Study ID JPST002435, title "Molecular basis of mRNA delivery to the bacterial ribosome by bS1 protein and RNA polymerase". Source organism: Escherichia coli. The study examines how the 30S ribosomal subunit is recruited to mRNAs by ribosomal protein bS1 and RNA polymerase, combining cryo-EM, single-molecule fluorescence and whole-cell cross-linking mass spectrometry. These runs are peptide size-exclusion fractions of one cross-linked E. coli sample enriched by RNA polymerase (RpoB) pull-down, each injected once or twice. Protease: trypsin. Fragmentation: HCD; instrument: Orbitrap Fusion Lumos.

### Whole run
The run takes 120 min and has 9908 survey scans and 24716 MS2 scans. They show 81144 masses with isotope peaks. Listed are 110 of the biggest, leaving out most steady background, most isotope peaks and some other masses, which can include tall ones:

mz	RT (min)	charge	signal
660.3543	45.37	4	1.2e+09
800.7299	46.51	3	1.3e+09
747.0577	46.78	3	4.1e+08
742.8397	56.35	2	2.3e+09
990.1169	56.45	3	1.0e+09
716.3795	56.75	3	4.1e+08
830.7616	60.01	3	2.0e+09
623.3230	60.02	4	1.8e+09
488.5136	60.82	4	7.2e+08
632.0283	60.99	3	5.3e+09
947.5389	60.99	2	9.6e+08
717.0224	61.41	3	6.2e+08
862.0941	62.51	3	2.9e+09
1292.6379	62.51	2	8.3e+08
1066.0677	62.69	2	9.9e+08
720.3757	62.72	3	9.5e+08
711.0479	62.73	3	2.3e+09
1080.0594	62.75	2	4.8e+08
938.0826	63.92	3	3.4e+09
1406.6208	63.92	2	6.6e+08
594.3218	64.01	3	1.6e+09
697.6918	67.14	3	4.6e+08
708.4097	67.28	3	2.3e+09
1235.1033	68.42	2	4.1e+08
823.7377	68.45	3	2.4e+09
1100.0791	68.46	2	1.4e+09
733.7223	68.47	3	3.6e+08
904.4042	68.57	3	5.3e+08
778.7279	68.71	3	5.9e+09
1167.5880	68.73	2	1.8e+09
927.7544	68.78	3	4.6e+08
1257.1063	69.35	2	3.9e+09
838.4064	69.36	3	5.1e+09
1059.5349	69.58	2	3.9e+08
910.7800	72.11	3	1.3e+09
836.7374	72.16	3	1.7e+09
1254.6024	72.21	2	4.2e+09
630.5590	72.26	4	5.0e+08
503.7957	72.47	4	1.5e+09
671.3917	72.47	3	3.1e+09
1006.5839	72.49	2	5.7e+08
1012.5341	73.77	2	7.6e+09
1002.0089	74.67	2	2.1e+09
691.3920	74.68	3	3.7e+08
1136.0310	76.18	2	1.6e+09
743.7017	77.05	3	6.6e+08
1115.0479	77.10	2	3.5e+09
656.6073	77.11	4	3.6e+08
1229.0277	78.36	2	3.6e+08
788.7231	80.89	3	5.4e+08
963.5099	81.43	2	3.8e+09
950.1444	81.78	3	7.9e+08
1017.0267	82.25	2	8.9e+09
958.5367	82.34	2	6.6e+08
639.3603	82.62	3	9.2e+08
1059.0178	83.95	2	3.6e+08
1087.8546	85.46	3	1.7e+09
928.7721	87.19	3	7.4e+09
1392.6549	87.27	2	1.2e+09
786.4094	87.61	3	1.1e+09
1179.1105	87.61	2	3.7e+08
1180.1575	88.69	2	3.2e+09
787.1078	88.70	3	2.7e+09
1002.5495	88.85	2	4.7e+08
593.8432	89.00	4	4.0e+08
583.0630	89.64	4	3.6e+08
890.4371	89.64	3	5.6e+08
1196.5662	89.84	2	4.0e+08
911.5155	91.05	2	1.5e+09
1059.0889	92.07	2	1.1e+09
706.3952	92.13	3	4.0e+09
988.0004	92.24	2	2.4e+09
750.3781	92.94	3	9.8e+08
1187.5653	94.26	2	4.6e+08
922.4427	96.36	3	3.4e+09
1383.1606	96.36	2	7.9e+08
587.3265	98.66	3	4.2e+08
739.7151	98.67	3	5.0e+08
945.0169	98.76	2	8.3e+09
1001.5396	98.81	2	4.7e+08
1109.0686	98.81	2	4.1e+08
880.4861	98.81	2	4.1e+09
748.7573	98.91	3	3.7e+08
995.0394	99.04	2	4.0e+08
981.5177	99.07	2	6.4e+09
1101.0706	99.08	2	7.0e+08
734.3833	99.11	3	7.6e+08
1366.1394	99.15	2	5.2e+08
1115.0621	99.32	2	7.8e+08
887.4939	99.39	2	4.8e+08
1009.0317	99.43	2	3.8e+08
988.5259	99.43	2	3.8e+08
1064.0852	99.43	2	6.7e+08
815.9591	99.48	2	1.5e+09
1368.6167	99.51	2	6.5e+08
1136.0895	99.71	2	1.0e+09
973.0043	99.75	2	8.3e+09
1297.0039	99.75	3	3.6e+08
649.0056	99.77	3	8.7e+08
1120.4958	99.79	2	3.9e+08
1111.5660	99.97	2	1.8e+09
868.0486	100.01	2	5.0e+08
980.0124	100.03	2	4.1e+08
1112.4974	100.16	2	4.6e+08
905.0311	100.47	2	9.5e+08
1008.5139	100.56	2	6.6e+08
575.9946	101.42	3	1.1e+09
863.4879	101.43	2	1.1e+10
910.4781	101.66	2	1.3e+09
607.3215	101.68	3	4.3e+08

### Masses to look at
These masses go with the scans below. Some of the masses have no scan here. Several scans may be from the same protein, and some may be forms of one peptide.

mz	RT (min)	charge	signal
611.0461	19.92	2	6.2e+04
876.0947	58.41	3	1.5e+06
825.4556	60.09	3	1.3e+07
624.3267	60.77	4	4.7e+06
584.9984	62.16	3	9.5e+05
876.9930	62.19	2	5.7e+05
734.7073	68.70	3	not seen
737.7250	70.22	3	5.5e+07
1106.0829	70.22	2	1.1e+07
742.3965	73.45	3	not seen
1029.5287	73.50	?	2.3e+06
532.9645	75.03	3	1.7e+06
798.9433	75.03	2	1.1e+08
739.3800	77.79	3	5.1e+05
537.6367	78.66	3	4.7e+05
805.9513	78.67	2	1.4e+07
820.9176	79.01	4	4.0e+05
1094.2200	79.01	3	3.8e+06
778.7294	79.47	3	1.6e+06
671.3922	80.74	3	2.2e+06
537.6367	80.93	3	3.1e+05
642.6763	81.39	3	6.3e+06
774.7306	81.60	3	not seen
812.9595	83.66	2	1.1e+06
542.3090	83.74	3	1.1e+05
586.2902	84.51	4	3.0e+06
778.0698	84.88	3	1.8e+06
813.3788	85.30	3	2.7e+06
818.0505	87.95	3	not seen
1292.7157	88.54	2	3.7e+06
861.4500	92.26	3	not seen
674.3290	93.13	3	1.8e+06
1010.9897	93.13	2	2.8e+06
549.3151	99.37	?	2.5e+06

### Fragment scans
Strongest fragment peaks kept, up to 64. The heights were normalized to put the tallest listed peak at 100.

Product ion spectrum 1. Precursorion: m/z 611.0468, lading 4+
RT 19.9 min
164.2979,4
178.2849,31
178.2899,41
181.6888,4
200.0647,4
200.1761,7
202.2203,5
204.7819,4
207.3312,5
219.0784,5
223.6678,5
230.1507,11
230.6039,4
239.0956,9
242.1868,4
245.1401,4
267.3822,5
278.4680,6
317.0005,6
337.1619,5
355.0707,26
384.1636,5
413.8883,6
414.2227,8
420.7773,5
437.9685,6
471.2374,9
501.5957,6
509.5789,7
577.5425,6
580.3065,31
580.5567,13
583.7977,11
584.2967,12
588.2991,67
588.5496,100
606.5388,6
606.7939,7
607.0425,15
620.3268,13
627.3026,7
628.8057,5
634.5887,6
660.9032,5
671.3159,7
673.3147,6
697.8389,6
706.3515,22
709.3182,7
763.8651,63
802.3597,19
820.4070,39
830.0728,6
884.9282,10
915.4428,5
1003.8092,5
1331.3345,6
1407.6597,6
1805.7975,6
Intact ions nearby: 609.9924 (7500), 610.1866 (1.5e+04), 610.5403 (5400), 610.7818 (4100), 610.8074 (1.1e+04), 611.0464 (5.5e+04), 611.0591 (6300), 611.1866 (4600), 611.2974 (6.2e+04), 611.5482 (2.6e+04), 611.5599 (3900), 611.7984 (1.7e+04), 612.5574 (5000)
Annotated peaks: 620.3268 (y(10)^2+) | 413.8883 (y(10)^3+) | 706.3515 (y(12)^2+) | 471.2374 (y(12)^3+) | 763.8651 (y(13)^2+) | 509.5789 (y(13)^3+) | 820.4070 (y(14)^2+) | 884.9282 (y(15)^2+) | 671.3159 (y(17)^3+) | 230.1507 (b(2)) | 673.3147 (b(6)) | 337.1619 (b(6)^2+) | 802.3597 (b(7)) | 915.4428 (b(8)) | 697.8389 (y(12)-NH3^2+) | 606.5388 (p-H2O^4+) | 606.7939 (p-NH3^4+) | 414.2227 (y(10)^3+ isotope) | 607.0425 (p-NH3^4+ isotope)
Putative peptide: TKEANEEIDGDE[Methyl]RPETSHLTR, probability 0.15; or TKEANEEIDGDERPE[Methyl]TSHLTR, probability 0.15; or TKEANEEIDGDER[Methyl]PETSHLTR, probability 0.05
These differ only in where the modification sits.

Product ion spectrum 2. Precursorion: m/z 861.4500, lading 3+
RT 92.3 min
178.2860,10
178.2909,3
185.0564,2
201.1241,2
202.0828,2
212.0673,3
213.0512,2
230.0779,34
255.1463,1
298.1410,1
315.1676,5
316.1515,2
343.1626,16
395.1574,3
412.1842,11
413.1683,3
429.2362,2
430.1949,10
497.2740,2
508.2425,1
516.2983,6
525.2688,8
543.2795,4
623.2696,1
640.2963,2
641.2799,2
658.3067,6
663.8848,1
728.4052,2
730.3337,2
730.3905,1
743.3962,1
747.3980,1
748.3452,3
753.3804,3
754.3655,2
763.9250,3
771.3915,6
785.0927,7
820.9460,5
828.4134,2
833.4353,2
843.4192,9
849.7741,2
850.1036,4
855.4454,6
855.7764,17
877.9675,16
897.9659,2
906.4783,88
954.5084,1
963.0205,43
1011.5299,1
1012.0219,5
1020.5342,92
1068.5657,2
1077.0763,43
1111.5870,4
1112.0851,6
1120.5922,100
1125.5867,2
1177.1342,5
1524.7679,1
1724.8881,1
Annotated peaks: 516.2983 (y(4)) | 663.8848 (y(11)^2+) | 728.4052 (y(12)^2+) | 763.9250 (y(13)^2+) | 820.9460 (y(14)^2+) | 877.9675 (y(15)^2+) | 906.4783 (y(16)^2+) | 963.0205 (y(17)^2+) | 1020.5342 (y(18)^2+) | 1077.0763 (y(19)^2+) | 1120.5922 (y(20)^2+) | 747.3980 (y(20)^3+) | 1177.1342 (y(21)^2+) | 785.0927 (y(21)^3+) | 230.0779 (b(2)) | 343.1626 (b(3)) | 430.1949 (b(4)) | 543.2795 (b(5)) | 658.3067 (b(6)) | 771.3915 (b(7)) | 828.4134 (b(8)) | 255.1463 (y(2)-NH3) | 897.9659 (y(16)-NH3^2+) | 954.5084 (y(17)-NH3^2+) | 1011.5299 (y(18)-H2O^2+) | 1012.0219 (y(18)-NH3^2+) | 1068.5657 (y(19)-NH3^2+) | 1111.5870 (y(20)-H2O^2+) | 1112.0851 (y(20)-NH3^2+) | 212.0673 (b(2)-H2O) | 213.0512 (b(2)-NH3) | 412.1842 (b(4)-H2O) | 413.1683 (b(4)-NH3) | 525.2688 (b(5)-H2O) | 640.2963 (b(6)-H2O) | 641.2799 (b(6)-NH3) | 753.3804 (b(7)-H2O) | 754.3655 (b(7)-NH3) | 202.0828 (a(2)) | 315.1676 (a(3)) | 743.3962 (a(7)) | 855.4454 (p-H2O^3+) | 855.7764 (p-NH3^3+) | 201.1241 (IS internal) | 298.1410 (SLD-H2O internal) | 316.1515 (SLD internal) | 429.2362 (ISLD internal)
Putative peptide: DNISLDLGNNAEAVILRE[Methyl]DMLPR, probability 0.45; or DNISLDLGNNAEAVILR[Methyl]EDMLPR, probability 0.20; or DNISLDLGNNAEAVILRED[Methyl]MLPR, probability 0.20
These differ only in where the modification sits.

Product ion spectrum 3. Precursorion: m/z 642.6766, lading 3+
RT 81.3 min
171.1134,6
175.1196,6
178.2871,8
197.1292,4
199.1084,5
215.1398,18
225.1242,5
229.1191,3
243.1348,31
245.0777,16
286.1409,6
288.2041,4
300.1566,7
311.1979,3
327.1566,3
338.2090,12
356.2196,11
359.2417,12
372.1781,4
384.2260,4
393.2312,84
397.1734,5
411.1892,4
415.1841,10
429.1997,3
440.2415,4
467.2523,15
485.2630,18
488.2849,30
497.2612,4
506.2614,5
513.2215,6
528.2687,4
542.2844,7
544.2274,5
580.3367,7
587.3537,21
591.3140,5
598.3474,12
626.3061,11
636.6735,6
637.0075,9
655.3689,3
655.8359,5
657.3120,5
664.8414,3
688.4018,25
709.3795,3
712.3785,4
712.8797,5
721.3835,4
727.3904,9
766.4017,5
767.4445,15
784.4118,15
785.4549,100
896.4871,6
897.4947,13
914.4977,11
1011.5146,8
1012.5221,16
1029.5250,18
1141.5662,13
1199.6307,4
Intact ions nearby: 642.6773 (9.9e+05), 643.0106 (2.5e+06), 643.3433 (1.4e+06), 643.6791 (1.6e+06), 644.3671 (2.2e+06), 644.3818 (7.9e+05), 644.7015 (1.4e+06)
Annotated peaks: 175.1196 (y(1)) | 288.2041 (y(2)) | 359.2417 (y(3)) | 488.2849 (y(4)) | 587.3537 (y(5)) | 688.4018 (y(6)) | 785.4549 (y(7)) | 393.2312 (y(7)^2+) | 914.4977 (y(8)) | 1029.5250 (y(9)) | 1199.6307 (y(11)) | 664.8414 (y(12)^2+) | 721.3835 (y(13)^2+) | 243.1348 (b(2)) | 356.2196 (b(3)) | 485.2630 (b(4)) | 598.3474 (b(5)) | 727.3904 (b(6)) | 784.4118 (b(7)) | 897.4947 (b(8)) | 1012.5221 (b(9)) | 1141.5662 (b(10)) | 767.4445 (y(7)-H2O) | 384.2260 (y(7)-H2O^2+) | 896.4871 (y(8)-H2O) | 1011.5146 (y(9)-H2O) | 506.2614 (y(9)-H2O^2+) | 591.3140 (y(11)-H2O^2+) | 655.8359 (y(12)-H2O^2+) | 712.3785 (y(13)-H2O^2+) | 225.1242 (b(2)-H2O) | 338.2090 (b(3)-H2O) | 467.2523 (b(4)-H2O) | 580.3367 (b(5)-H2O) | 709.3795 (b(6)-H2O) | 766.4017 (b(7)-H2O) | 215.1398 (a(2)) | 636.6735 (p-H2O^3+) | 637.0075 (p-NH3^3+) | 171.1134 (GL internal) | 199.1084 (PT internal) | 229.1191 (LD internal) | 245.0777 (DE internal) | 286.1409 (GLD internal) | 300.1566 (IEG internal) | 372.1781 (EIE internal) | 415.1841 (EGLD internal) | 429.1997 (EIEG internal) | 712.8797 (y(13)-H2O^2+ isotope)
Putative peptide: ELLEIEGLDEPTVEALR, probability 0.99

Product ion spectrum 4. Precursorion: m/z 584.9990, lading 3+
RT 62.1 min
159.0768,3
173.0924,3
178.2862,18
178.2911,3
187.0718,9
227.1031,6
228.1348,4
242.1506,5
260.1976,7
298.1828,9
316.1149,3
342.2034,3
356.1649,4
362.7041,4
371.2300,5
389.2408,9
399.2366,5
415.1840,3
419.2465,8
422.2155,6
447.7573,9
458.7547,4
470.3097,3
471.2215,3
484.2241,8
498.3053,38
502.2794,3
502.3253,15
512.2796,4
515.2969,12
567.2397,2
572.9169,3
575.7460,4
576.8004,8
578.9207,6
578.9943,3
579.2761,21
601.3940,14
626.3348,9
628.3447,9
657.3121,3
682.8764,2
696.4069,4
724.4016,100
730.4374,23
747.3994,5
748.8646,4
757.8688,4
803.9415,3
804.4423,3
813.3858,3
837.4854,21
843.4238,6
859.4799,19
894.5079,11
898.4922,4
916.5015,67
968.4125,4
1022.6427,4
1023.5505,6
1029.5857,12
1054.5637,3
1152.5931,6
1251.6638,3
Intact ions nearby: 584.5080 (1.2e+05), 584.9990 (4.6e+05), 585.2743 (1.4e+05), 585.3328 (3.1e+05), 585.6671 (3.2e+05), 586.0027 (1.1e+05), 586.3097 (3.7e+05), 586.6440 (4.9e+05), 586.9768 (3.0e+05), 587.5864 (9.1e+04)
Annotated peaks: 260.1976 (y(2)) | 389.2408 (y(3)) | 502.3253 (y(4)) | 601.3940 (y(5)) | 730.4374 (y(6)) | 859.4799 (y(7)) | 916.5015 (y(8)) | 458.7547 (y(8)^2+) | 1029.5857 (y(9)) | 515.2969 (y(9)^2+) | 628.3447 (y(11)^2+) | 399.2366 (b(3)) | 498.3053 (b(4)) | 298.1828 (b(5)^2+) | 724.4016 (b(6)) | 362.7041 (b(6)^2+) | 837.4854 (b(7)) | 419.2465 (b(7)^2+) | 894.5079 (b(8)) | 447.7573 (b(8)^2+) | 1023.5505 (b(9)) | 512.2796 (b(9)^2+) | 1152.5931 (b(10)) | 576.8004 (b(10)^2+) | 1251.6638 (b(11)) | 626.3348 (b(11)^2+) | 682.8764 (b(12)^2+) | 747.3994 (b(13)^2+) | 803.9415 (b(14)^2+) | 371.2300 (y(3)-H2O) | 898.4922 (y(8)-H2O) | 470.3097 (a(4)) | 696.4069 (a(6)) | 578.9943 (p-H2O^3+) | 159.0768 (GE-CO internal) | 187.0718 (GE internal) | 227.1031 (PE internal) | 316.1149 (GEE internal) | 342.2034 (IEV internal) | 415.1840 (GEEV internal) | 804.4423 (b(14)^2+ isotope)
Putative peptide: RIEVPEIGEEVIEIK, probability 0.99

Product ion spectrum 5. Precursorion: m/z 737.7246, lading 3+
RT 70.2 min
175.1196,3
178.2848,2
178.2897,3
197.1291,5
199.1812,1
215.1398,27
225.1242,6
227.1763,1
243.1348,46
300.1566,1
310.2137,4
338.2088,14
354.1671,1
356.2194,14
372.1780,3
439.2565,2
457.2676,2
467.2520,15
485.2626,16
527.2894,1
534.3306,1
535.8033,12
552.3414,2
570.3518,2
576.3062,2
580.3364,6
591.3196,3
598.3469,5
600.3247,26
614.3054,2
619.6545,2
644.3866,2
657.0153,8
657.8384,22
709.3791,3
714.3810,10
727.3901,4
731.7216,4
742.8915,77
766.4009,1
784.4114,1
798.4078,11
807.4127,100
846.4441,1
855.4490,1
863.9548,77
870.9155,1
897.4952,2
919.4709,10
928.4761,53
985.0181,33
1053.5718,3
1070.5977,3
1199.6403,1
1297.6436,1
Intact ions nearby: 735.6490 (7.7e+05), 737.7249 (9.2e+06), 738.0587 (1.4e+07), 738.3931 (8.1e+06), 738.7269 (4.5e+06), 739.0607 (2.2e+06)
Compared with scan 3, the neutral mass is about 285.14 Da heavier. Recurring here: scan 3's b(2), b(3), b(4), b(5), b(6), b(7), b(8) and y(1). Moved by the same mass, divided by the ion's charge: that scan's y(3) to 644.3866 (y(5) here), y(7) to 1070.5977 (y(9) here), y(7)^2+ to 535.8033 (y(9)^2+ here), y(8) to 1199.6403 (y(10) here), y(12)^2+ to 807.4127 (y(14)^2+ here).
Annotated peaks: 175.1196 (y(1)) | 644.3866 (y(5)) | 1070.5977 (y(9)) | 535.8033 (y(9)^2+) | 1199.6403 (y(10)) | 600.3247 (y(10)^2+) | 657.8384 (y(11)^2+) | 714.3810 (y(12)^2+) | 742.8915 (y(13)^2+) | 807.4127 (y(14)^2+) | 863.9548 (y(15)^2+) | 928.4761 (y(16)^2+) | 985.0181 (y(17)^2+) | 657.0153 (y(17)^3+) | 243.1348 (b(2)) | 356.2194 (b(3)) | 485.2626 (b(4)) | 598.3469 (b(5)) | 727.3901 (b(6)) | 784.4114 (b(7)) | 897.4952 (b(8)) | 1053.5718 (y(9)-NH3) | 527.2894 (y(9)-NH3^2+) | 591.3196 (y(10)-H2O^2+) | 1297.6436 (y(11)-NH3) | 798.4078 (y(14)-H2O^2+) | 855.4490 (y(15)-NH3^2+) | 919.4709 (y(16)-H2O^2+) | 225.1242 (b(2)-H2O) | 338.2088 (b(3)-H2O) | 467.2520 (b(4)-H2O) | 580.3364 (b(5)-H2O) | 709.3791 (b(6)-H2O) | 766.4009 (b(7)-H2O) | 215.1398 (a(2)) | 457.2676 (a(4)) | 570.3518 (a(5)) | 731.7216 (p-H2O^3+) | 199.1812 (LL-CO internal) | 227.1763 (LL internal) | 300.1566 (IEG internal) | 354.1671 (EIE-H2O internal) | 372.1780 (EIE internal)
Putative peptide: ELLEIEGLDEPTVEALRER, probability 0.99

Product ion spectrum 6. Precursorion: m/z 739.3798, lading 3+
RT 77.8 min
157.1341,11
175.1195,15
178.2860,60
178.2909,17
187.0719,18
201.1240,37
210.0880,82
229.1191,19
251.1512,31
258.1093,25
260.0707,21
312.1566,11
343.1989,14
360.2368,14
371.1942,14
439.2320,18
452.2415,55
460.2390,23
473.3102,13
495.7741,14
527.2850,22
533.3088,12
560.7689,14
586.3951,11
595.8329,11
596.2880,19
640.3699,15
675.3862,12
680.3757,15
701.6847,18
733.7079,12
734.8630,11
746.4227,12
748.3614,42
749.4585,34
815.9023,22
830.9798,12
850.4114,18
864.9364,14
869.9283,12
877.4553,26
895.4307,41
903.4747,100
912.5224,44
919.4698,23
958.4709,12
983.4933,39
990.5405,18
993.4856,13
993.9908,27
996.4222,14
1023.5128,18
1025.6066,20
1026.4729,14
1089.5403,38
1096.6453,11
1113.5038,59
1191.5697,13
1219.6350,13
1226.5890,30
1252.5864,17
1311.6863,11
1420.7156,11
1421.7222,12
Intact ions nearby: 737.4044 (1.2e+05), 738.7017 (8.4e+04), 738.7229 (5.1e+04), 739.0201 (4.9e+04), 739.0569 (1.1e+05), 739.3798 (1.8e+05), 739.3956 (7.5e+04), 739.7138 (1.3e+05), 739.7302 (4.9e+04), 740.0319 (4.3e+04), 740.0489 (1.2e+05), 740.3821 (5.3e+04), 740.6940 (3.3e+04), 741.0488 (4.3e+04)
Annotated peaks: 175.1195 (y(1)) | 360.2368 (y(3)) | 748.3614 (y(7)) | 895.4307 (y(8)) | 1026.4729 (y(9)) | 1113.5038 (y(10)) | 1226.5890 (y(11)) | 869.9283 (y(15)^2+) | 983.4933 (y(17)^2+) | 701.6847 (y(18)^3+) | 251.1512 (b(2)) | 877.4553 (b(7)) | 439.2320 (b(7)^2+) | 990.5405 (b(8)) | 495.7741 (b(8)^2+) | 595.8329 (b(10)^2+) | 733.7079 (p-NH3^3+) | 371.1942 (NIE[Methyl] internal)
Putative peptide: LHNIE[Methyl]QQLLSMFGDTDGKR, probability 0.85

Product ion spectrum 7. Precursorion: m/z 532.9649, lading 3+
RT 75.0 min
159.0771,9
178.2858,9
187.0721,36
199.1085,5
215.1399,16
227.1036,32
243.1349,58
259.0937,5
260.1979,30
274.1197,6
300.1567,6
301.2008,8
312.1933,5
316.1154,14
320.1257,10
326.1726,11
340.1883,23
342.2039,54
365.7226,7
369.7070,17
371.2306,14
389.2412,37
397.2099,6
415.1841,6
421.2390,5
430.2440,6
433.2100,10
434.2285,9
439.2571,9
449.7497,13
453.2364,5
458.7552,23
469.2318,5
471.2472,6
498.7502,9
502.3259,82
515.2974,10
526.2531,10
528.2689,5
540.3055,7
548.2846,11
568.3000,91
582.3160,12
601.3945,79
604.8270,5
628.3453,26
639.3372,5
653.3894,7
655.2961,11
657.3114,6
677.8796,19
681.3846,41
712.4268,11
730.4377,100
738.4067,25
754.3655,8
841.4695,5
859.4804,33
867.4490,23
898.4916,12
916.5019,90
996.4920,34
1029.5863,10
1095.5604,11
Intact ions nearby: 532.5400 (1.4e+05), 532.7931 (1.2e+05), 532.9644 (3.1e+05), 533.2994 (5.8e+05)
Compared with scan 4, this peptide measures about 156.10 Da lighter. The peaks in common include that scan's y(5), y(6), y(7), y(8), y(8)^2+, y(9), y(9)^2+ and y(11)^2+. Shifted by that mass: that scan's b(3) to 243.1349 (b(2) here), b(4) to 342.2039 (b(3) here), b(6) to 568.3000 (b(5) here), b(7) to 681.3846 (b(6) here), b(8) to 738.4067 (b(7) here).
Annotated peaks: 260.1979 (y(2)) | 389.2412 (y(3)) | 502.3259 (y(4)) | 601.3945 (y(5)) | 301.2008 (y(5)^2+) | 730.4377 (y(6)) | 365.7226 (y(6)^2+) | 859.4804 (y(7)) | 430.2440 (y(7)^2+) | 916.5019 (y(8)) | 458.7552 (y(8)^2+) | 1029.5863 (y(9)) | 515.2974 (y(9)^2+) | 628.3453 (y(11)^2+) | 677.8796 (y(12)^2+) | 243.1349 (b(2)) | 342.2039 (b(3)) | 439.2571 (b(4)) | 568.3000 (b(5)) | 681.3846 (b(6)) | 738.4067 (b(7)) | 867.4490 (b(8)) | 996.4920 (b(9)) | 1095.5604 (b(10)) | 371.2306 (y(3)-H2O) | 712.4268 (y(6)-H2O) | 841.4695 (y(7)-H2O) | 898.4916 (y(8)-H2O) | 449.7497 (y(8)-H2O^2+) | 215.1399 (a(2)) | 540.3055 (a(5)) | 653.3894 (a(6)) | 159.0771 (GE-CO internal) | 187.0721 (GE internal) | 199.1085 (PE-CO internal) | 227.1036 (PE internal) | 259.0937 (EE internal) | 300.1567 (EIG internal) | 316.1154 (GEE internal) | 326.1726 (EVP internal) | 340.1883 (PEI internal) | 397.2099 (PEIG internal) | 415.1841 (GEEV internal) | 471.2472 (EEVI internal) | 526.2531 (PEIGE internal) | 655.2961 (PEIGEE internal)
Putative peptide: IEVPEIGEEVIEIK, probability 0.99

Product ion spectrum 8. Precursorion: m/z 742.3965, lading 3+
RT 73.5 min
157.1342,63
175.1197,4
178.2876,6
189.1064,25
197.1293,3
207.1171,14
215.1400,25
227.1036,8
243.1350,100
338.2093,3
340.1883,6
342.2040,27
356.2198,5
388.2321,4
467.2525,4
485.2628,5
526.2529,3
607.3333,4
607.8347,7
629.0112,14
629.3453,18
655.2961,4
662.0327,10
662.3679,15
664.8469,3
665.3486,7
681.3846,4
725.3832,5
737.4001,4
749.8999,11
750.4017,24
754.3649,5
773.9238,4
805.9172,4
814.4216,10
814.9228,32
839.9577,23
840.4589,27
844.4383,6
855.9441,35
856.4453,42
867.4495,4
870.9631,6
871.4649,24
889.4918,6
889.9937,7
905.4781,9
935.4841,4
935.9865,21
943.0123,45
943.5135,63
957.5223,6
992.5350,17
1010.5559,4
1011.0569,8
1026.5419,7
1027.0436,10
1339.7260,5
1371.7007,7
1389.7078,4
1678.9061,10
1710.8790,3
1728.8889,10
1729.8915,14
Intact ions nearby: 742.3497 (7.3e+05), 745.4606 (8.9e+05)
Annotated peaks: 175.1197 (y(1)) | 607.3333 (y(10)^2+) | 664.8469 (y(11)^2+) | 749.8999 (y(13)^2+) | 814.4216 (y(14)^2+) | 870.9631 (y(15)^2+) | 935.4841 (y(16)^2+) | 243.1350 (b(2)) | 356.2198 (b(3)) | 485.2628 (b(4)) | 338.2093 (b(3)-H2O) | 467.2525 (b(4)-H2O) | 215.1400 (a(2))
Putative peptide: ELLEIEGLDEPTVEALRE[Methyl]R, probability 0.10; or ELLEIEGLDE[Methyl]PTVEALRER, probability 0.10; or ELLEIEGLDEPTVE[Methyl]ALRER, probability 0.10; or ELLEIEGLDEPTVEALR[Methyl]ER, probability 0.05
These differ only in where the modification sits.

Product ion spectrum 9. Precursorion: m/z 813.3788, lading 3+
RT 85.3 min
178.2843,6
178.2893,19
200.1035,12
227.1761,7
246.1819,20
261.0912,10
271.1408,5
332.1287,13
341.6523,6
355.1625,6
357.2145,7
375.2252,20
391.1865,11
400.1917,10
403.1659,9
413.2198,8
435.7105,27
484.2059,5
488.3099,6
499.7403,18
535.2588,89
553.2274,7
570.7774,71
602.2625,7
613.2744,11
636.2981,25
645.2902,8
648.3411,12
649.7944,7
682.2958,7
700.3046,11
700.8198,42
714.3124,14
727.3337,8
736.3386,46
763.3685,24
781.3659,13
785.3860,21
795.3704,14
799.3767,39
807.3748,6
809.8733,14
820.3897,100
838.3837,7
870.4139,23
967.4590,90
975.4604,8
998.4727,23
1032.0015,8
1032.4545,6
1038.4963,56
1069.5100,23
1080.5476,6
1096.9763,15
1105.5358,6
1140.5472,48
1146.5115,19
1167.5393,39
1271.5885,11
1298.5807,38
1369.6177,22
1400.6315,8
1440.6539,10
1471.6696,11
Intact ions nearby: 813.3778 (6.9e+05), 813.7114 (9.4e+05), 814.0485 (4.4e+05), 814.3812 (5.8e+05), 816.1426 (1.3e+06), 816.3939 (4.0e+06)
Annotated peaks: 246.1819 (y(2)) | 375.2252 (y(3)) | 488.3099 (y(4)) | 648.3411 (y(5)) | 763.3685 (y(6)) | 820.3897 (y(7)) | 967.4590 (y(8)) | 1038.4963 (y(9)) | 1167.5393 (y(10)) | 1298.5807 (y(11)) | 649.7944 (y(11)^2+) | 1369.6177 (y(12)) | 1440.6539 (y(13)) | 613.2744 (b(5)) | 700.3046 (b(6)) | 799.3767 (b(7)) | 400.1917 (b(7)^2+) | 870.4139 (b(8)) | 435.7105 (b(8)^2+) | 998.4727 (b(9)) | 499.7403 (b(9)^2+) | 1069.5100 (b(10)) | 535.2588 (b(10)^2+) | 1140.5472 (b(11)) | 570.7774 (b(11)^2+) | 1271.5885 (b(12)) | 636.2981 (b(12)^2+) | 1400.6315 (b(13)) | 700.8198 (b(13)^2+) | 1471.6696 (b(14)) | 736.3386 (b(14)^2+) | 809.8733 (b(15)^2+) | 838.3837 (b(16)^2+) | 1032.4545 (b(19)^2+) | 1096.9763 (b(20)^2+) | 1146.5115 (b(21)^2+) | 357.2145 (y(3)-H2O) | 682.2958 (b(6)-H2O) | 341.6523 (b(6)-H2O^2+) | 781.3659 (b(7)-H2O) | 391.1865 (b(7)-H2O^2+) | 727.3337 (b(14)-H2O^2+) | 807.3748 (p-H2O^3+) | 200.1035 (AQ internal) | 261.0912 (ME internal) | 271.1408 (AQA internal) | 332.1287 (AME internal) | 403.1659 (C[Carbamidomethyl]IE internal)
Putative peptide: HDVNFSVAQAAMEAFGDC[Carbamidomethyl]IEVK, probability 0.99

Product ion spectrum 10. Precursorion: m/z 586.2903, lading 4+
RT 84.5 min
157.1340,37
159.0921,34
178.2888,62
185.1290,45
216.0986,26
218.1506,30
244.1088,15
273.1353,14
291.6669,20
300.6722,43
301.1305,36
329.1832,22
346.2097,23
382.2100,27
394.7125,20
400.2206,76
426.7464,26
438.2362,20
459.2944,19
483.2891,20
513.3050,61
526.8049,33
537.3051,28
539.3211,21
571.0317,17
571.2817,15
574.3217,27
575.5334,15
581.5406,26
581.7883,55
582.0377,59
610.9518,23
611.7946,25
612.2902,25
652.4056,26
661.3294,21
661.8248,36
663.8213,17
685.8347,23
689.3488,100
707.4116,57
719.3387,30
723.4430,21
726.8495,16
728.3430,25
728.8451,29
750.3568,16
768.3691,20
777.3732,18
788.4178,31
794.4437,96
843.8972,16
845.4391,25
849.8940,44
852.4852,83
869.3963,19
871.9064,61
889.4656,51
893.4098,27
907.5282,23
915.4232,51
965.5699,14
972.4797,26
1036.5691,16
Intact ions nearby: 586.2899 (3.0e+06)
Annotated peaks: nothing assigned
Putative peptide: unidentified

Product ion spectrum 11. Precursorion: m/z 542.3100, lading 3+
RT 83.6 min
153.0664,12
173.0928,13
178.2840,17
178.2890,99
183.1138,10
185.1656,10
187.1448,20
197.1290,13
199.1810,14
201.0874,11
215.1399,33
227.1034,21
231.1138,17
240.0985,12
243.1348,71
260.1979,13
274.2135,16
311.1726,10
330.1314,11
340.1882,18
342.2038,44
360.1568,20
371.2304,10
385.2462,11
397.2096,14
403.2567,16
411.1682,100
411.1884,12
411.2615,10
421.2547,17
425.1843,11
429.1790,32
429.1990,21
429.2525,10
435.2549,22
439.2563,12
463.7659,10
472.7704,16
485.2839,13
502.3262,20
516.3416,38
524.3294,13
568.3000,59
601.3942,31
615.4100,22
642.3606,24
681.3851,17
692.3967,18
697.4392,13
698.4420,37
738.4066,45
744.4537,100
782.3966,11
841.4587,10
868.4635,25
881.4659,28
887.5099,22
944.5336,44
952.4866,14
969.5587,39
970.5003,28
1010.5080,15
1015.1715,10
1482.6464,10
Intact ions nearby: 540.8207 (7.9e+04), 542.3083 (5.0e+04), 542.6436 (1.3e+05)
Compared with scan 7, this peptide measures about 28.04 Da heavier. Shared peaks include that scan's b(2), b(3), b(4), b(5), b(6), b(7) and y(2). Moved by the same mass, divided by the ion's charge: scan 7's y(7) to 887.5099, y(8) to 944.5336, y(8)^2+ to 472.7704, y(11)^2+ to 642.3606.
Annotated peaks: 260.1979 (y(2)) | 403.2567 (y(3)) | 516.3416 (y(4)) | 615.4100 (y(5)) | 744.4537 (y(6)) | 887.5099 (y(7)) | 944.5336 (y(8)) | 472.7704 (y(8)^2+) | 642.3606 (y(11)^2+) | 243.1348 (b(2)) | 342.2038 (b(3)) | 439.2563 (b(4)) | 568.3000 (b(5)) | 681.3851 (b(6)) | 738.4066 (b(7)) | 881.4659 (b(8)) | 1010.5080 (b(9)) | 385.2462 (y(3)-H2O) | 435.2549 (y(7)-H2O^2+) | 463.7659 (y(8)-H2O^2+) | 215.1399 (a(2)) | 411.2615 (a(4)) | 173.0928 (GE[Methyl]-CO internal) | 197.1290 (VP internal) | 201.0874 (GE[Methyl] internal) | 227.1034 (PE internal) | 330.1314 (GE[Methyl]E internal) | 340.1882 (PEI internal) | 397.2096 (PEIG internal) | 429.1990 (GE[Methyl]EV internal)
Putative peptide: IEVPEIGE[Methyl]EVIE[Methyl]IK, probability 0.90

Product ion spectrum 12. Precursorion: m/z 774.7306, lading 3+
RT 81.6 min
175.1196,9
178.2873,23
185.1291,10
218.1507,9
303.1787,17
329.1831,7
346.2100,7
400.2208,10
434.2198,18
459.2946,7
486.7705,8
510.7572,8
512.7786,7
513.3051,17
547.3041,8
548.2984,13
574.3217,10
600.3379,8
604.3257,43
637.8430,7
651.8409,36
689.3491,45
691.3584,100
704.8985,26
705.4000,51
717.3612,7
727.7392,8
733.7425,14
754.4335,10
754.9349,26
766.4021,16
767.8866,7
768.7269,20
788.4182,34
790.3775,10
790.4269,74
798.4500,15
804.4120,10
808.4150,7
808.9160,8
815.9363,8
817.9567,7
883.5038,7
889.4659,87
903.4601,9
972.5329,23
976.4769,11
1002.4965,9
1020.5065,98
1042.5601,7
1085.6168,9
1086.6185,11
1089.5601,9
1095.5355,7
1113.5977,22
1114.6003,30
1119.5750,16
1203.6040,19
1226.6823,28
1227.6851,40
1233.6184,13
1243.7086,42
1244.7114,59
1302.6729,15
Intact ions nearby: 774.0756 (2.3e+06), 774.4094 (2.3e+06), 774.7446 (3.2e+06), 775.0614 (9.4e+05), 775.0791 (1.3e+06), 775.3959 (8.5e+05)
Annotated peaks: 218.1507 (y(2)) | 346.2100 (y(3)) | 459.2946 (y(4)) | 574.3217 (y(5)) | 689.3491 (y(6)) | 788.4182 (y(7)) | 889.4659 (y(8)) | 1020.5065 (y(9)) | 510.7572 (y(9)^2+) | 1119.5750 (y(10)) | 1233.6184 (y(11)) | 185.1291 (b(2)) | 400.2208 (b(4)) | 513.3051 (b(5)) | 600.3379 (b(6)) | 976.4769 (b(9)) | 1089.5601 (b(10)) | 1203.6040 (b(11)) | 1302.6729 (b(12)) | 329.1831 (y(3)-NH3) | 1002.4965 (y(9)-H2O) | 768.7269 (p-H2O^3+)
Putative peptide: LASQLSGW[Trp->Kynurenin]ELNVMTVDDLQAK, probability 0.75

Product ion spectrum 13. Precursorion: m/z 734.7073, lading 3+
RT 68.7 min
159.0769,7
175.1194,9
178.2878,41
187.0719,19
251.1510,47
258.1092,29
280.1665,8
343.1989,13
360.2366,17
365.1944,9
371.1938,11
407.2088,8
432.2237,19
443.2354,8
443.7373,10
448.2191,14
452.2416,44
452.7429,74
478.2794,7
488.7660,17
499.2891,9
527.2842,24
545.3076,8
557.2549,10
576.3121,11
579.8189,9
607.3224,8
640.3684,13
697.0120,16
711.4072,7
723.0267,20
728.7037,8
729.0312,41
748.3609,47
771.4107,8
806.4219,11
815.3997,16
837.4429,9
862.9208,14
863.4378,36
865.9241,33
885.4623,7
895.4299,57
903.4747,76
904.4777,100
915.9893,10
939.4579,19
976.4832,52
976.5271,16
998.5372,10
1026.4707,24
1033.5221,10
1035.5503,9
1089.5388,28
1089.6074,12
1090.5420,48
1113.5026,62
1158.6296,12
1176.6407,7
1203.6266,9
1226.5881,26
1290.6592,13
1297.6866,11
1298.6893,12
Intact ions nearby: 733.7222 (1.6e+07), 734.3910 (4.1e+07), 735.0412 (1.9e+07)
Against scan 6, the neutral mass is about 14.02 Da lighter. The peaks in common include scan 6's b(2), y(1), y(3), y(7), y(8), y(9), y(10) and y(11). Moved by the same mass, divided by the ion's charge: that scan's b(7) to 863.4378, b(7)^2+ to 432.2237, b(8) to 976.5271, b(8)^2+ to 488.7660, y(15)^2+ to 862.9208.
Annotated peaks: 175.1194 (y(1)) | 360.2366 (y(3)) | 576.3121 (y(5)) | 748.3609 (y(7)) | 895.4299 (y(8)) | 448.2191 (y(8)^2+) | 1026.4707 (y(9)) | 1113.5026 (y(10)) | 557.2549 (y(10)^2+) | 1226.5881 (y(11)) | 862.9208 (y(15)^2+) | 976.4832 (y(17)^2+) | 697.0120 (y(18)^3+) | 251.1510 (b(2)) | 365.1944 (b(3)) | 478.2794 (b(4)) | 607.3224 (b(5)) | 863.4378 (b(7)) | 432.2237 (b(7)^2+) | 976.5271 (b(8)) | 488.7660 (b(8)^2+) | 1089.6074 (b(9)) | 545.3076 (b(9)^2+) | 1176.6407 (b(10)) | 1158.6296 (b(10)-H2O) | 579.8189 (b(10)-H2O^2+) | 1290.6592 (b(11)-NH3) | 728.7037 (p-H2O^3+) | 729.0312 (p-NH3^3+)
Putative peptide: LHNIEQQLLSMFGDTDGKR, probability 0.99
Likely interfering peptide: GEAIGVIAAQSIGEPGTQLTMR (3+, m/z 733.72): 187.0719 (b(2)) | 258.1092 (b(3)) | 371.1938 (b(4)) | 407.2088 (y(3)) | 527.2842 (b(6)) | 640.3684 (b(7)) | 711.4072 (b(8)) | 806.4219 (y(7)) | 903.4747 (y(8)) | 1089.5388 (y(10))

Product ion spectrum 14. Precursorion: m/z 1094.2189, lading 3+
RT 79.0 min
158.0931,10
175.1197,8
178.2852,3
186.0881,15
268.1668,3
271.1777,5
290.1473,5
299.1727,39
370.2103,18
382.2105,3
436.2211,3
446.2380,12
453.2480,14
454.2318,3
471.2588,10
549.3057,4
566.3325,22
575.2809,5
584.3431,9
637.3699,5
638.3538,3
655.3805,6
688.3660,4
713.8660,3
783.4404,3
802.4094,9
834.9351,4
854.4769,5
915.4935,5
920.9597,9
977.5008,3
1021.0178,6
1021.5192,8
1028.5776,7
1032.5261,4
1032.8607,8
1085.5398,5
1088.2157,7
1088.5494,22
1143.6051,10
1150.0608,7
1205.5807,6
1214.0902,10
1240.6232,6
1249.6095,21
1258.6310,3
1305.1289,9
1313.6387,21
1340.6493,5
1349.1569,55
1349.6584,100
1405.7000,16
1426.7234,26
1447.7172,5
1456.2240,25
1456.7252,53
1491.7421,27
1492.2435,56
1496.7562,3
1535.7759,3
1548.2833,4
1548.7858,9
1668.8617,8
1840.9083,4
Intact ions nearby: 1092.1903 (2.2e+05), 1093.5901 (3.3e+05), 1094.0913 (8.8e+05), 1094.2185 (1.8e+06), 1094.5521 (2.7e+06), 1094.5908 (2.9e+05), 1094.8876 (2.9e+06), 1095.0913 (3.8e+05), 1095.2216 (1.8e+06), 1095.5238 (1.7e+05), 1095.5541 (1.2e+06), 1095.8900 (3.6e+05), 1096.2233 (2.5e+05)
Annotated peaks: 175.1197 (y(1)) | 290.1473 (y(2)) | 446.2380 (y(4)) | 575.2809 (y(5)) | 688.3660 (y(6)) | 802.4094 (y(7)) | 915.4935 (y(8)) | 1028.5776 (y(9)) | 1143.6051 (y(10)) | 1258.6310 (y(11)) | 1426.7234 (y(13)) | 713.8660 (y(13)^2+) | 1668.8617 (y(15)) | 834.9351 (y(15)^2+) | 1840.9083 (y(17)) | 920.9597 (y(17)^2+) | 977.5008 (y(18)^2+) | 1021.0178 (y(19)^2+) | 1085.5398 (y(20)^2+) | 1150.0608 (y(21)^2+) | 1214.0902 (y(22)^2+) | 1249.6095 (y(23)^2+) | 1313.6387 (y(24)^2+) | 1349.1569 (y(25)^2+) | 1405.7000 (y(26)^2+) | 1456.2240 (y(27)^2+) | 1491.7421 (y(28)^2+) | 1548.2833 (y(29)^2+) | 1032.5261 (y(29)^3+) | 186.0881 (b(2)) | 299.1727 (b(3)) | 370.2103 (b(4)) | 471.2588 (b(5)) | 584.3431 (b(6)) | 655.3805 (b(7)) | 783.4404 (b(8)) | 854.4769 (b(9)) | 1240.6232 (b(12)) | 1205.5807 (y(22)-NH3^2+) | 1305.1289 (y(24)-NH3^2+) | 1340.6493 (y(25)-NH3^2+) | 1447.7172 (y(27)-NH3^2+) | 453.2480 (b(5)-H2O) | 454.2318 (b(5)-NH3) | 566.3325 (b(6)-H2O) | 637.3699 (b(7)-H2O) | 638.3538 (b(7)-NH3) | 158.0931 (a(2)) | 271.1777 (a(3)) | 1088.2157 (p-H2O^3+) | 1088.5494 (p-NH3^3+) | 1021.5192 (y(19)^2+ isotope) | 1032.8607 (y(29)^3+ isotope) | 1349.6584 (y(25)^2+ isotope) | 1456.7252 (y(27)^2+ isotope) | 1492.2435 (y(28)^2+ isotope) | 1548.7858 (y(29)^2+ isotope)
Putative peptide: NALATIAQAQEESLGDNKPADDLLNLEGVDR, probability 0.99

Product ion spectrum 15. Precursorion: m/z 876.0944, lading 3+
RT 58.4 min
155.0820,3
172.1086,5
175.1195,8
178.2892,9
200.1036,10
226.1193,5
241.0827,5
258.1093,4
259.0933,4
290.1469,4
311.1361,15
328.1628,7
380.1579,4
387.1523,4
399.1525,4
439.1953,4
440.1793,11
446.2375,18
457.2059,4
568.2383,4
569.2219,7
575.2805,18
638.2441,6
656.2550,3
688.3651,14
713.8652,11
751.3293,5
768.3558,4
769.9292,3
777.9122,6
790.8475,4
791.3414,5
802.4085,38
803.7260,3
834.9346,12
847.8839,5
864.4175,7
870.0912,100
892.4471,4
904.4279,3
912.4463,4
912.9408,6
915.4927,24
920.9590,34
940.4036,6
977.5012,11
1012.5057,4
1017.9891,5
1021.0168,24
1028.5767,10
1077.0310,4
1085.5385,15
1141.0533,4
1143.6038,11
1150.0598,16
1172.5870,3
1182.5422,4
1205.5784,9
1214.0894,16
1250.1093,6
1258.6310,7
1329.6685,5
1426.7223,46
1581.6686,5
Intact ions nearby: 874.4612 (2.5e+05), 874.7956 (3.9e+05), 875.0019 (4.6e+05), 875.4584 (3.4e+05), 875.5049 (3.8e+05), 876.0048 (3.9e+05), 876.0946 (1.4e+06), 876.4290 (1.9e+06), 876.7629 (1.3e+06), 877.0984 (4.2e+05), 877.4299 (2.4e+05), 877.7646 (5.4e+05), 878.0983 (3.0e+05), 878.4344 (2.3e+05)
Compared with scan 14, the neutral mass is about 654.37 Da lighter. Recurring here: that scan's y(13)^2+, y(15)^2+, y(17)^2+, y(18)^2+, y(19)^2+, y(20)^2+, y(21)^2+ and y(22)^2+. Moved by the same mass: scan 14's b(9) to 200.1036 (b(2) here).
Annotated peaks: 175.1195 (y(1)) | 290.1469 (y(2)) | 446.2375 (y(4)) | 575.2805 (y(5)) | 688.3651 (y(6)) | 802.4085 (y(7)) | 915.4927 (y(8)) | 1028.5767 (y(9)) | 1143.6038 (y(10)) | 1258.6310 (y(11)) | 1329.6685 (y(12)) | 1426.7223 (y(13)) | 713.8652 (y(13)^2+) | 777.9122 (y(14)^2+) | 834.9346 (y(15)^2+) | 892.4471 (y(16)^2+) | 920.9590 (y(17)^2+) | 977.5012 (y(18)^2+) | 1021.0168 (y(19)^2+) | 1085.5385 (y(20)^2+) | 1150.0598 (y(21)^2+) | 1214.0894 (y(22)^2+) | 200.1036 (b(2)) | 328.1628 (b(3)) | 457.2059 (b(4)) | 912.9408 (b(17)^2+) | 912.4463 (y(17)-NH3^2+) | 1012.5057 (y(19)-NH3^2+) | 1077.0310 (y(20)-NH3^2+) | 1141.0533 (y(21)-H2O^2+) | 1205.5784 (y(22)-NH3^2+) | 311.1361 (b(3)-NH3) | 439.1953 (b(4)-H2O) | 440.1793 (b(4)-NH3) | 568.2383 (b(5)-H2O) | 569.2219 (b(5)-NH3) | 656.2550 (b(6)-NH3) | 768.3558 (b(7)-H2O) | 940.4036 (b(9)-H2O) | 1182.5422 (b(11)-H2O) | 1581.6686 (b(15)-NH3) | 790.8475 (b(15)-H2O^2+) | 791.3414 (b(15)-NH3^2+) | 847.8839 (b(16)-NH3^2+) | 904.4279 (b(17)-NH3^2+) | 1017.9891 (b(19)-NH3^2+) | 172.1086 (a(2)) | 870.0912 (p-H2O^3+) | 241.0827 (EE-H2O internal) | 258.1093 (QE internal) | 259.0933 (EE internal) | 387.1523 (QEE internal) | 399.1525 (PADD internal)
Putative peptide: QAQEESLGDNKPADDLLNLEGVDR, probability 0.99

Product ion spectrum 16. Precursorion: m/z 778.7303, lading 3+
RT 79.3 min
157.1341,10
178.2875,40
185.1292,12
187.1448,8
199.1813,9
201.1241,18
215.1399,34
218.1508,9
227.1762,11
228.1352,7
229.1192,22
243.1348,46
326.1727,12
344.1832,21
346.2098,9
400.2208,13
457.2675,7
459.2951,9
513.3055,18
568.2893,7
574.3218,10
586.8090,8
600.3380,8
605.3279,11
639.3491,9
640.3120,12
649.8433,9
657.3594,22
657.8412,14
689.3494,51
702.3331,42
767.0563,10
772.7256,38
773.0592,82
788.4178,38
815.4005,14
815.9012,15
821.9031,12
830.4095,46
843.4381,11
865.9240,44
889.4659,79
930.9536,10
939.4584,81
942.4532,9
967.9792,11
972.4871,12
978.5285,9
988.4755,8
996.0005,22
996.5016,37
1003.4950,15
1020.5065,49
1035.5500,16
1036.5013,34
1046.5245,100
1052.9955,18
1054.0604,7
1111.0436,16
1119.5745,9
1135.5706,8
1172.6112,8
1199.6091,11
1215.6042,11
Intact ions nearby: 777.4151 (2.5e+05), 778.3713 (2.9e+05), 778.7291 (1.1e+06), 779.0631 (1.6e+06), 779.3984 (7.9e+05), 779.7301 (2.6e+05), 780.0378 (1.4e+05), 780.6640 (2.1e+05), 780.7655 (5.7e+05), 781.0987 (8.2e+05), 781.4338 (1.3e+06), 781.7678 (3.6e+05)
Annotated peaks: 218.1508 (y(2)) | 346.2098 (y(3)) | 459.2951 (y(4)) | 574.3218 (y(5)) | 689.3494 (y(6)) | 788.4178 (y(7)) | 889.4659 (y(8)) | 1036.5013 (y(9)) | 1135.5706 (y(10)) | 568.2893 (y(10)^2+) | 967.9792 (y(17)^2+) | 1111.0436 (y(20)^2+) | 185.1292 (b(2)) | 400.2208 (b(4)) | 513.3055 (b(5)) | 600.3380 (b(6)) | 657.3594 (b(7)) | 843.4381 (b(8)) | 972.4871 (b(9)) | 1199.6091 (b(11)) | 201.1241 (y(2)-NH3) | 830.4095 (y(14)-H2O^2+) | 639.3491 (b(7)-H2O) | 157.1341 (a(2)) | 772.7256 (p-H2O^3+) | 773.0592 (p-NH3^3+) | 215.1399 (EL-CO internal) | 228.1352 (LN internal) | 229.1192 (DL internal) | 243.1348 (EL internal)
Putative peptide: LASQLSGWELNVM[Oxidation]TVDDLQAK, probability 0.99

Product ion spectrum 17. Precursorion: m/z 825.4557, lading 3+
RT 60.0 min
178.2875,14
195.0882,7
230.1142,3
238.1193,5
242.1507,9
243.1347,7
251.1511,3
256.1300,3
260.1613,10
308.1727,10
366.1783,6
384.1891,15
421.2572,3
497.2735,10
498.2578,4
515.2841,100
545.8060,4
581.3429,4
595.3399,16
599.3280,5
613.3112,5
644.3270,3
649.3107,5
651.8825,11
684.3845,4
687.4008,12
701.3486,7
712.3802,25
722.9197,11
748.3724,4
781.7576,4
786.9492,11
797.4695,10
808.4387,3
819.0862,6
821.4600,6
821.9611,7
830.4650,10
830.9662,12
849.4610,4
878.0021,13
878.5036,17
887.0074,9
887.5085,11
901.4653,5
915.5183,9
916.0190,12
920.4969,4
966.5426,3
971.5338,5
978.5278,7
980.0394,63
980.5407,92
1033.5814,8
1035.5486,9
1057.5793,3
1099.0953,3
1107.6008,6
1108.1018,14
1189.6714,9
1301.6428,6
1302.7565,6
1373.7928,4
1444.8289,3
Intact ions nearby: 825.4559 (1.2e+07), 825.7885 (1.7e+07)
Annotated peaks: nothing assigned
Putative peptide: not identified

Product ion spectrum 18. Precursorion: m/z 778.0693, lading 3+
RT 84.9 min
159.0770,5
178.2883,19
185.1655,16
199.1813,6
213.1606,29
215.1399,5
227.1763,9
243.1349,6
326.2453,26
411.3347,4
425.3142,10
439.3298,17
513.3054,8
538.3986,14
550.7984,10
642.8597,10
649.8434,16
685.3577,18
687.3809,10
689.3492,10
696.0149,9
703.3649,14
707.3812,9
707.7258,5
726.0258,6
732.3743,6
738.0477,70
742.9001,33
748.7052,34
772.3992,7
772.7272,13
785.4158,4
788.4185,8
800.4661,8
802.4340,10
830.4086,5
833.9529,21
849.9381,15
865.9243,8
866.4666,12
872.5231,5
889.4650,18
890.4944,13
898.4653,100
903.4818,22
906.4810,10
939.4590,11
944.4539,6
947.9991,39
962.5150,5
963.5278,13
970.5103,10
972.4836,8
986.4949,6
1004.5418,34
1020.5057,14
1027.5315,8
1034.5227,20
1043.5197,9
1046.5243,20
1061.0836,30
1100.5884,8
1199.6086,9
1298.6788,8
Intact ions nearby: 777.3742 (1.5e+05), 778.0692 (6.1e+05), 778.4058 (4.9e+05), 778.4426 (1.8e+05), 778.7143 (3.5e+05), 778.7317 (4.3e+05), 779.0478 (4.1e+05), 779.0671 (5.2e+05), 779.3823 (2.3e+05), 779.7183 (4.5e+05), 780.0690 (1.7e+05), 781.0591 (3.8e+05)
Annotated peaks: nothing assigned
Putative peptide: no peptide assigned

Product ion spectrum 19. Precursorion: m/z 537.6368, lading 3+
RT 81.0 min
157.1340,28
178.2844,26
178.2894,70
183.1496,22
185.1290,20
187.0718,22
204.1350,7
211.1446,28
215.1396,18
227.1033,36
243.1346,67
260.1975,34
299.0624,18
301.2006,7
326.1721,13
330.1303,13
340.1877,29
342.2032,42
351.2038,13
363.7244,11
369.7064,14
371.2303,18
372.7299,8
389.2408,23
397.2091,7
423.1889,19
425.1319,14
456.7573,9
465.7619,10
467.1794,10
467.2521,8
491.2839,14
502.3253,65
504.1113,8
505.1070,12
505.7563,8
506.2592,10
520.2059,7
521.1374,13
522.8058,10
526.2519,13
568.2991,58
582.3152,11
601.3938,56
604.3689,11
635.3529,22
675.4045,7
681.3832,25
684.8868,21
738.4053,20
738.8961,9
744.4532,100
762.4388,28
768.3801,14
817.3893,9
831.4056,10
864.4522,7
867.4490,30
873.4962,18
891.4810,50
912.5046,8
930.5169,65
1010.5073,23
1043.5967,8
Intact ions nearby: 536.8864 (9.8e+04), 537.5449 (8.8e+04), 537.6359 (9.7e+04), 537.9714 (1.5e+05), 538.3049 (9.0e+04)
Against scan 11, this peptide measures about 14.02 Da lighter. Recurring here: scan 11's b(2), b(3), b(5), b(6), b(7), b(9), y(2) and y(6). Shifted by that mass: that scan's b(8) to 867.4490, y(3) to 389.2408, y(4) to 502.3253, y(5) to 601.3938, y(7) to 873.4962.
Annotated peaks: 260.1975 (y(2)) | 389.2408 (y(3)) | 502.3253 (y(4)) | 601.3938 (y(5)) | 301.2006 (y(5)^2+) | 744.4532 (y(6)) | 372.7299 (y(6)^2+) | 873.4962 (y(7)) | 930.5169 (y(8)) | 465.7619 (y(8)^2+) | 1043.5967 (y(9)) | 635.3529 (y(11)^2+) | 684.8868 (y(12)^2+) | 243.1346 (b(2)) | 342.2032 (b(3)) | 568.2991 (b(5)) | 681.3832 (b(6)) | 738.4053 (b(7)) | 867.4490 (b(8)) | 1010.5073 (b(9)) | 371.2303 (y(3)-H2O) | 363.7244 (y(6)-H2O^2+) | 912.5046 (y(8)-H2O) | 456.7573 (y(8)-H2O^2+) | 215.1396 (a(2)) | 187.0718 (GE internal) | 227.1033 (PE internal) | 326.1721 (EVP internal) | 330.1303 (GEE[Methyl] internal) | 340.1877 (PEI internal) | 397.2091 (PEIG internal) | 526.2519 (PEIGE internal)
Putative peptide: IEVPEIGEE[Methyl]VIEIK, probability 0.90

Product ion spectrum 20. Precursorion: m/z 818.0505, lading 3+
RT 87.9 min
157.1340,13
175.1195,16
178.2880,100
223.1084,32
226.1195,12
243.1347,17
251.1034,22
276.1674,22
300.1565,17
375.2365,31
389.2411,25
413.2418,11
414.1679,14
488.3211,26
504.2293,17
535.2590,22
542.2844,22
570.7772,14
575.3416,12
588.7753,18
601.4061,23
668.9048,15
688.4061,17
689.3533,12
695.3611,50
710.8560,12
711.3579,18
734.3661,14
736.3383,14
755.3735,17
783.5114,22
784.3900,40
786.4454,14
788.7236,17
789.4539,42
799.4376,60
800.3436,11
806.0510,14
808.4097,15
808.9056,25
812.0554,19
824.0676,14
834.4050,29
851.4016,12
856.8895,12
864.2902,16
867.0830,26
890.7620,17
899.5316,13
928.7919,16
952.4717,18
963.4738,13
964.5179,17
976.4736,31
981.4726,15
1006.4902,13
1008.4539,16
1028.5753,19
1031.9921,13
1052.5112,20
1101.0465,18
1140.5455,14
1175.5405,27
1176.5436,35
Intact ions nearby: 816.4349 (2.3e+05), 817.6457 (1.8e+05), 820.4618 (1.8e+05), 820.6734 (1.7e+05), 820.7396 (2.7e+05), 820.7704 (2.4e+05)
Annotated peaks: 389.2411 (y(3)) | 834.4050 (y(7)) | 981.4726 (y(8)) | 1052.5112 (y(9)) | 535.2590 (b(10)^2+) | 1140.5455 (b(11)) | 570.7772 (b(11)^2+) | 736.3383 (b(14)^2+)
Putative peptide: HDVNFSVAQAAMEAFGDC[Carbamidomethyl]IE[Methyl]VK, probability 0.35

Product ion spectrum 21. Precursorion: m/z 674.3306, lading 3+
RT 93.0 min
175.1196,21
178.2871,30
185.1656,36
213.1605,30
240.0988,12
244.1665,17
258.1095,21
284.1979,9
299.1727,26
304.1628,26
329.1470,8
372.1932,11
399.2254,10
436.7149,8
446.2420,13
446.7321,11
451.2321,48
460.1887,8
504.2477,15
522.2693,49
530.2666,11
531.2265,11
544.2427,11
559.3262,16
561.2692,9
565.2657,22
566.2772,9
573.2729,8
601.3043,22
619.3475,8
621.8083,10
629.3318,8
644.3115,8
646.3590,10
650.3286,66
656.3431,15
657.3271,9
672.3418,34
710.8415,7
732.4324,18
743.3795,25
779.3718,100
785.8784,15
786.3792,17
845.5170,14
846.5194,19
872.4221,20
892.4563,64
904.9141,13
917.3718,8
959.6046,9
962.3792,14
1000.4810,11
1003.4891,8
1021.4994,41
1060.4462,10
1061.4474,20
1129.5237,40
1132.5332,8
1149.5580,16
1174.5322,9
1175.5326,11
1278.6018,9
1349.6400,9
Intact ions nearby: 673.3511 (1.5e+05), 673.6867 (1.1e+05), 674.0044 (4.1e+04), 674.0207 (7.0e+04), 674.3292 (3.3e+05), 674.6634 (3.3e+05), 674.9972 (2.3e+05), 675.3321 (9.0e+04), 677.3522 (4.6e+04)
Annotated peaks: 175.1196 (y(1)) | 304.1628 (y(2)) | 451.2321 (y(3)) | 522.2693 (y(4)) | 650.3286 (y(5)) | 779.3718 (y(6)) | 892.4563 (y(7)) | 446.7321 (y(7)^2+) | 1021.4994 (y(8)) | 1149.5580 (y(9)) | 1278.6018 (y(10)) | 1349.6400 (y(11)) | 710.8415 (y(12)^2+) | 904.9141 (y(16)^2+) | 213.1605 (b(2)) | 284.1979 (b(3)) | 399.2254 (b(4)) | 530.2666 (b(5)) | 601.3043 (b(6)) | 672.3418 (b(7)) | 743.3795 (b(8)) | 872.4221 (b(9)) | 1000.4810 (b(10)) | 1129.5237 (b(11)) | 1003.4891 (y(8)-H2O) | 1132.5332 (y(9)-NH3) | 566.2772 (y(9)-H2O^2+) | 185.1656 (a(2)) | 240.0988 (EQ-H2O internal) | 258.1095 (EQ internal) | 329.1470 (AEQ internal)
Putative peptide: VLADMAAAEQELEQAFER, probability 0.99

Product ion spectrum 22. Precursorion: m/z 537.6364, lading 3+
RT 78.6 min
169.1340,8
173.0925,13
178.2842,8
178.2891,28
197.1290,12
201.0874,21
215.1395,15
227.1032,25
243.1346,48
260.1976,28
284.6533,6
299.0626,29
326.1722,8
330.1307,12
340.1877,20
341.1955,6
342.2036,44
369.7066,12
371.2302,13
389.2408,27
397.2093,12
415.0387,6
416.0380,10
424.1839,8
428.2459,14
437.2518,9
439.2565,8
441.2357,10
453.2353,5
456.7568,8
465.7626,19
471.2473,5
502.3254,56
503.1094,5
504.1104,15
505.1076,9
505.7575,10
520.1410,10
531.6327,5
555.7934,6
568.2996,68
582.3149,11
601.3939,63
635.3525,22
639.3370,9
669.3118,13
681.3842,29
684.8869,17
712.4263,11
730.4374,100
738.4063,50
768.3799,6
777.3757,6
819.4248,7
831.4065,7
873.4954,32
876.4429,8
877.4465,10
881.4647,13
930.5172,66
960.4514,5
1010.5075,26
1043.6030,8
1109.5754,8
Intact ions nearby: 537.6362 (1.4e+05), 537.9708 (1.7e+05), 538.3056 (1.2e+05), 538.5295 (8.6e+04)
Same precursor as scan 19, but 2 min earlier. A modification may sit on another residue here, which would move the fragments between the two sites. Shared peaks include scan 19's y(4), y(5), y(7), y(8), y(8)^2+, y(9), y(11)^2+ and y(12)^2+.
Annotated peaks: 260.1976 (y(2)) | 389.2408 (y(3)) | 502.3254 (y(4)) | 601.3939 (y(5)) | 730.4374 (y(6)) | 873.4954 (y(7)) | 437.2518 (y(7)^2+) | 930.5172 (y(8)) | 465.7626 (y(8)^2+) | 1043.6030 (y(9)) | 635.3525 (y(11)^2+) | 684.8869 (y(12)^2+) | 243.1346 (b(2)) | 342.2036 (b(3)) | 439.2565 (b(4)) | 568.2996 (b(5)) | 681.3842 (b(6)) | 738.4063 (b(7)) | 881.4647 (b(8)) | 1010.5075 (b(9)) | 1109.5754 (b(10)) | 371.2302 (y(3)-H2O) | 712.4263 (y(6)-H2O) | 428.2459 (y(7)-H2O^2+) | 456.7568 (y(8)-H2O^2+) | 215.1395 (a(2)) | 531.6327 (p-H2O^3+) | 169.1340 (VP-CO internal) | 173.0925 (GE[Methyl]-CO internal) | 197.1290 (VP internal) | 201.0874 (GE[Methyl] internal) | 227.1032 (PE internal) | 326.1722 (EVP internal) | 330.1307 (GE[Methyl]E internal) | 340.1877 (PEI internal) | 397.2093 (PEIG internal) | 471.2473 (EVIE internal) | 669.3118 (PEIGE[Methyl]E internal)
Putative peptide: IEVPEIGE[Methyl]EVIEIK, probability 0.90

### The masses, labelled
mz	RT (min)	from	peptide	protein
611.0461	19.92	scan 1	TKEANEEIDGDE[Methyl]RPETSHLTR (only a guess)	yfeX, if the peptide is right
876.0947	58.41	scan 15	QAQEESLGDNKPADDLLNLEGVDR	nusA
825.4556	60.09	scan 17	not assigned	-
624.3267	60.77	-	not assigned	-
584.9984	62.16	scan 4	RIEVPEIGEEVIEIK	nusA
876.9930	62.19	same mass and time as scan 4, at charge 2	RIEVPEIGEEVIEIK	nusA
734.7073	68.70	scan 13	LHNIEQQLLSMFGDTDGKR	yfeX
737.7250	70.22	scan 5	ELLEIEGLDEPTVEALRER	nusA
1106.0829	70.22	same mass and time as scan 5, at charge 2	ELLEIEGLDEPTVEALRER	nusA
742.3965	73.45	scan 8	ELLEIEGLDEPTVEALRE[Methyl]R (only a guess)	nusA, if the peptide is right
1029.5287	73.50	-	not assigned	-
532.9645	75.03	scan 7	IEVPEIGEEVIEIK	nusA
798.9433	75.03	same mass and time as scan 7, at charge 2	IEVPEIGEEVIEIK	nusA
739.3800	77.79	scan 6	LHNIE[Methyl]QQLLSMFGDTDGKR	yfeX
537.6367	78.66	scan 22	IEVPEIGE[Methyl]EVIEIK	nusA
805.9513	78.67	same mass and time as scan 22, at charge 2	IEVPEIGE[Methyl]EVIEIK	nusA
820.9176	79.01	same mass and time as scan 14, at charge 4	NALATIAQAQEESLGDNKPADDLLNLEGVDR	nusA
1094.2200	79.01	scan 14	NALATIAQAQEESLGDNKPADDLLNLEGVDR	nusA
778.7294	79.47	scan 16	LASQLSGWELNVM[Oxidation]TVDDLQAK	nusA
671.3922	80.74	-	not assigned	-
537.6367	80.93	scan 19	IEVPEIGEE[Methyl]VIEIK	nusA
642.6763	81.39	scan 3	ELLEIEGLDEPTVEALR	nusA
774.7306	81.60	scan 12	LASQLSGW[Trp->Kynurenin]ELNVMTVDDLQAK (uncertain)	nusA, if the peptide is right
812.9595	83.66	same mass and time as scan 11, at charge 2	IEVPEIGE[Methyl]EVIE[Methyl]IK	nusA
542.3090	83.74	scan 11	IEVPEIGE[Methyl]EVIE[Methyl]IK	nusA
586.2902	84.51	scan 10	not assigned	-
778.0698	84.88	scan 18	not assigned	-
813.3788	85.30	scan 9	HDVNFSVAQAAMEAFGDC[Carbamidomethyl]IEVK	yfeX
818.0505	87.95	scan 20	HDVNFSVAQAAMEAFGDC[Carbamidomethyl]IE[Methyl]VK (only a guess)	yfeX, if the peptide is right
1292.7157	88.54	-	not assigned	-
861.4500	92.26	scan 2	DNISLDLGNNAEAVILRE[Methyl]DMLPR (site uncertain)	nusA
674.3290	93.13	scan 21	VLADMAAAEQELEQAFER	uup
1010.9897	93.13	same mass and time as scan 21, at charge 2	VLADMAAAEQELEQAFER	uup
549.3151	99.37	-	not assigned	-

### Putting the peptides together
- Scans 2, 3, 4, 5, 7, 11, 14, 15, 16, 19 and 22: 8 peptides of Transcription termination/antitermination protein NusA (nusA, P0AFF8). These scans cover residues 148-170, 210-224, 327-347, 391-409 and 412-442 of its 495 residues. Scans 8 and 12 may belong here too.
- Scans 6, 9 and 13: 2 peptides of Dye-decolorizing peroxidase YfeX (yfeX, P76536). These scans cover residues 103-124 and 255-273 of its 299 residues. Scans 1 and 20 may belong here too.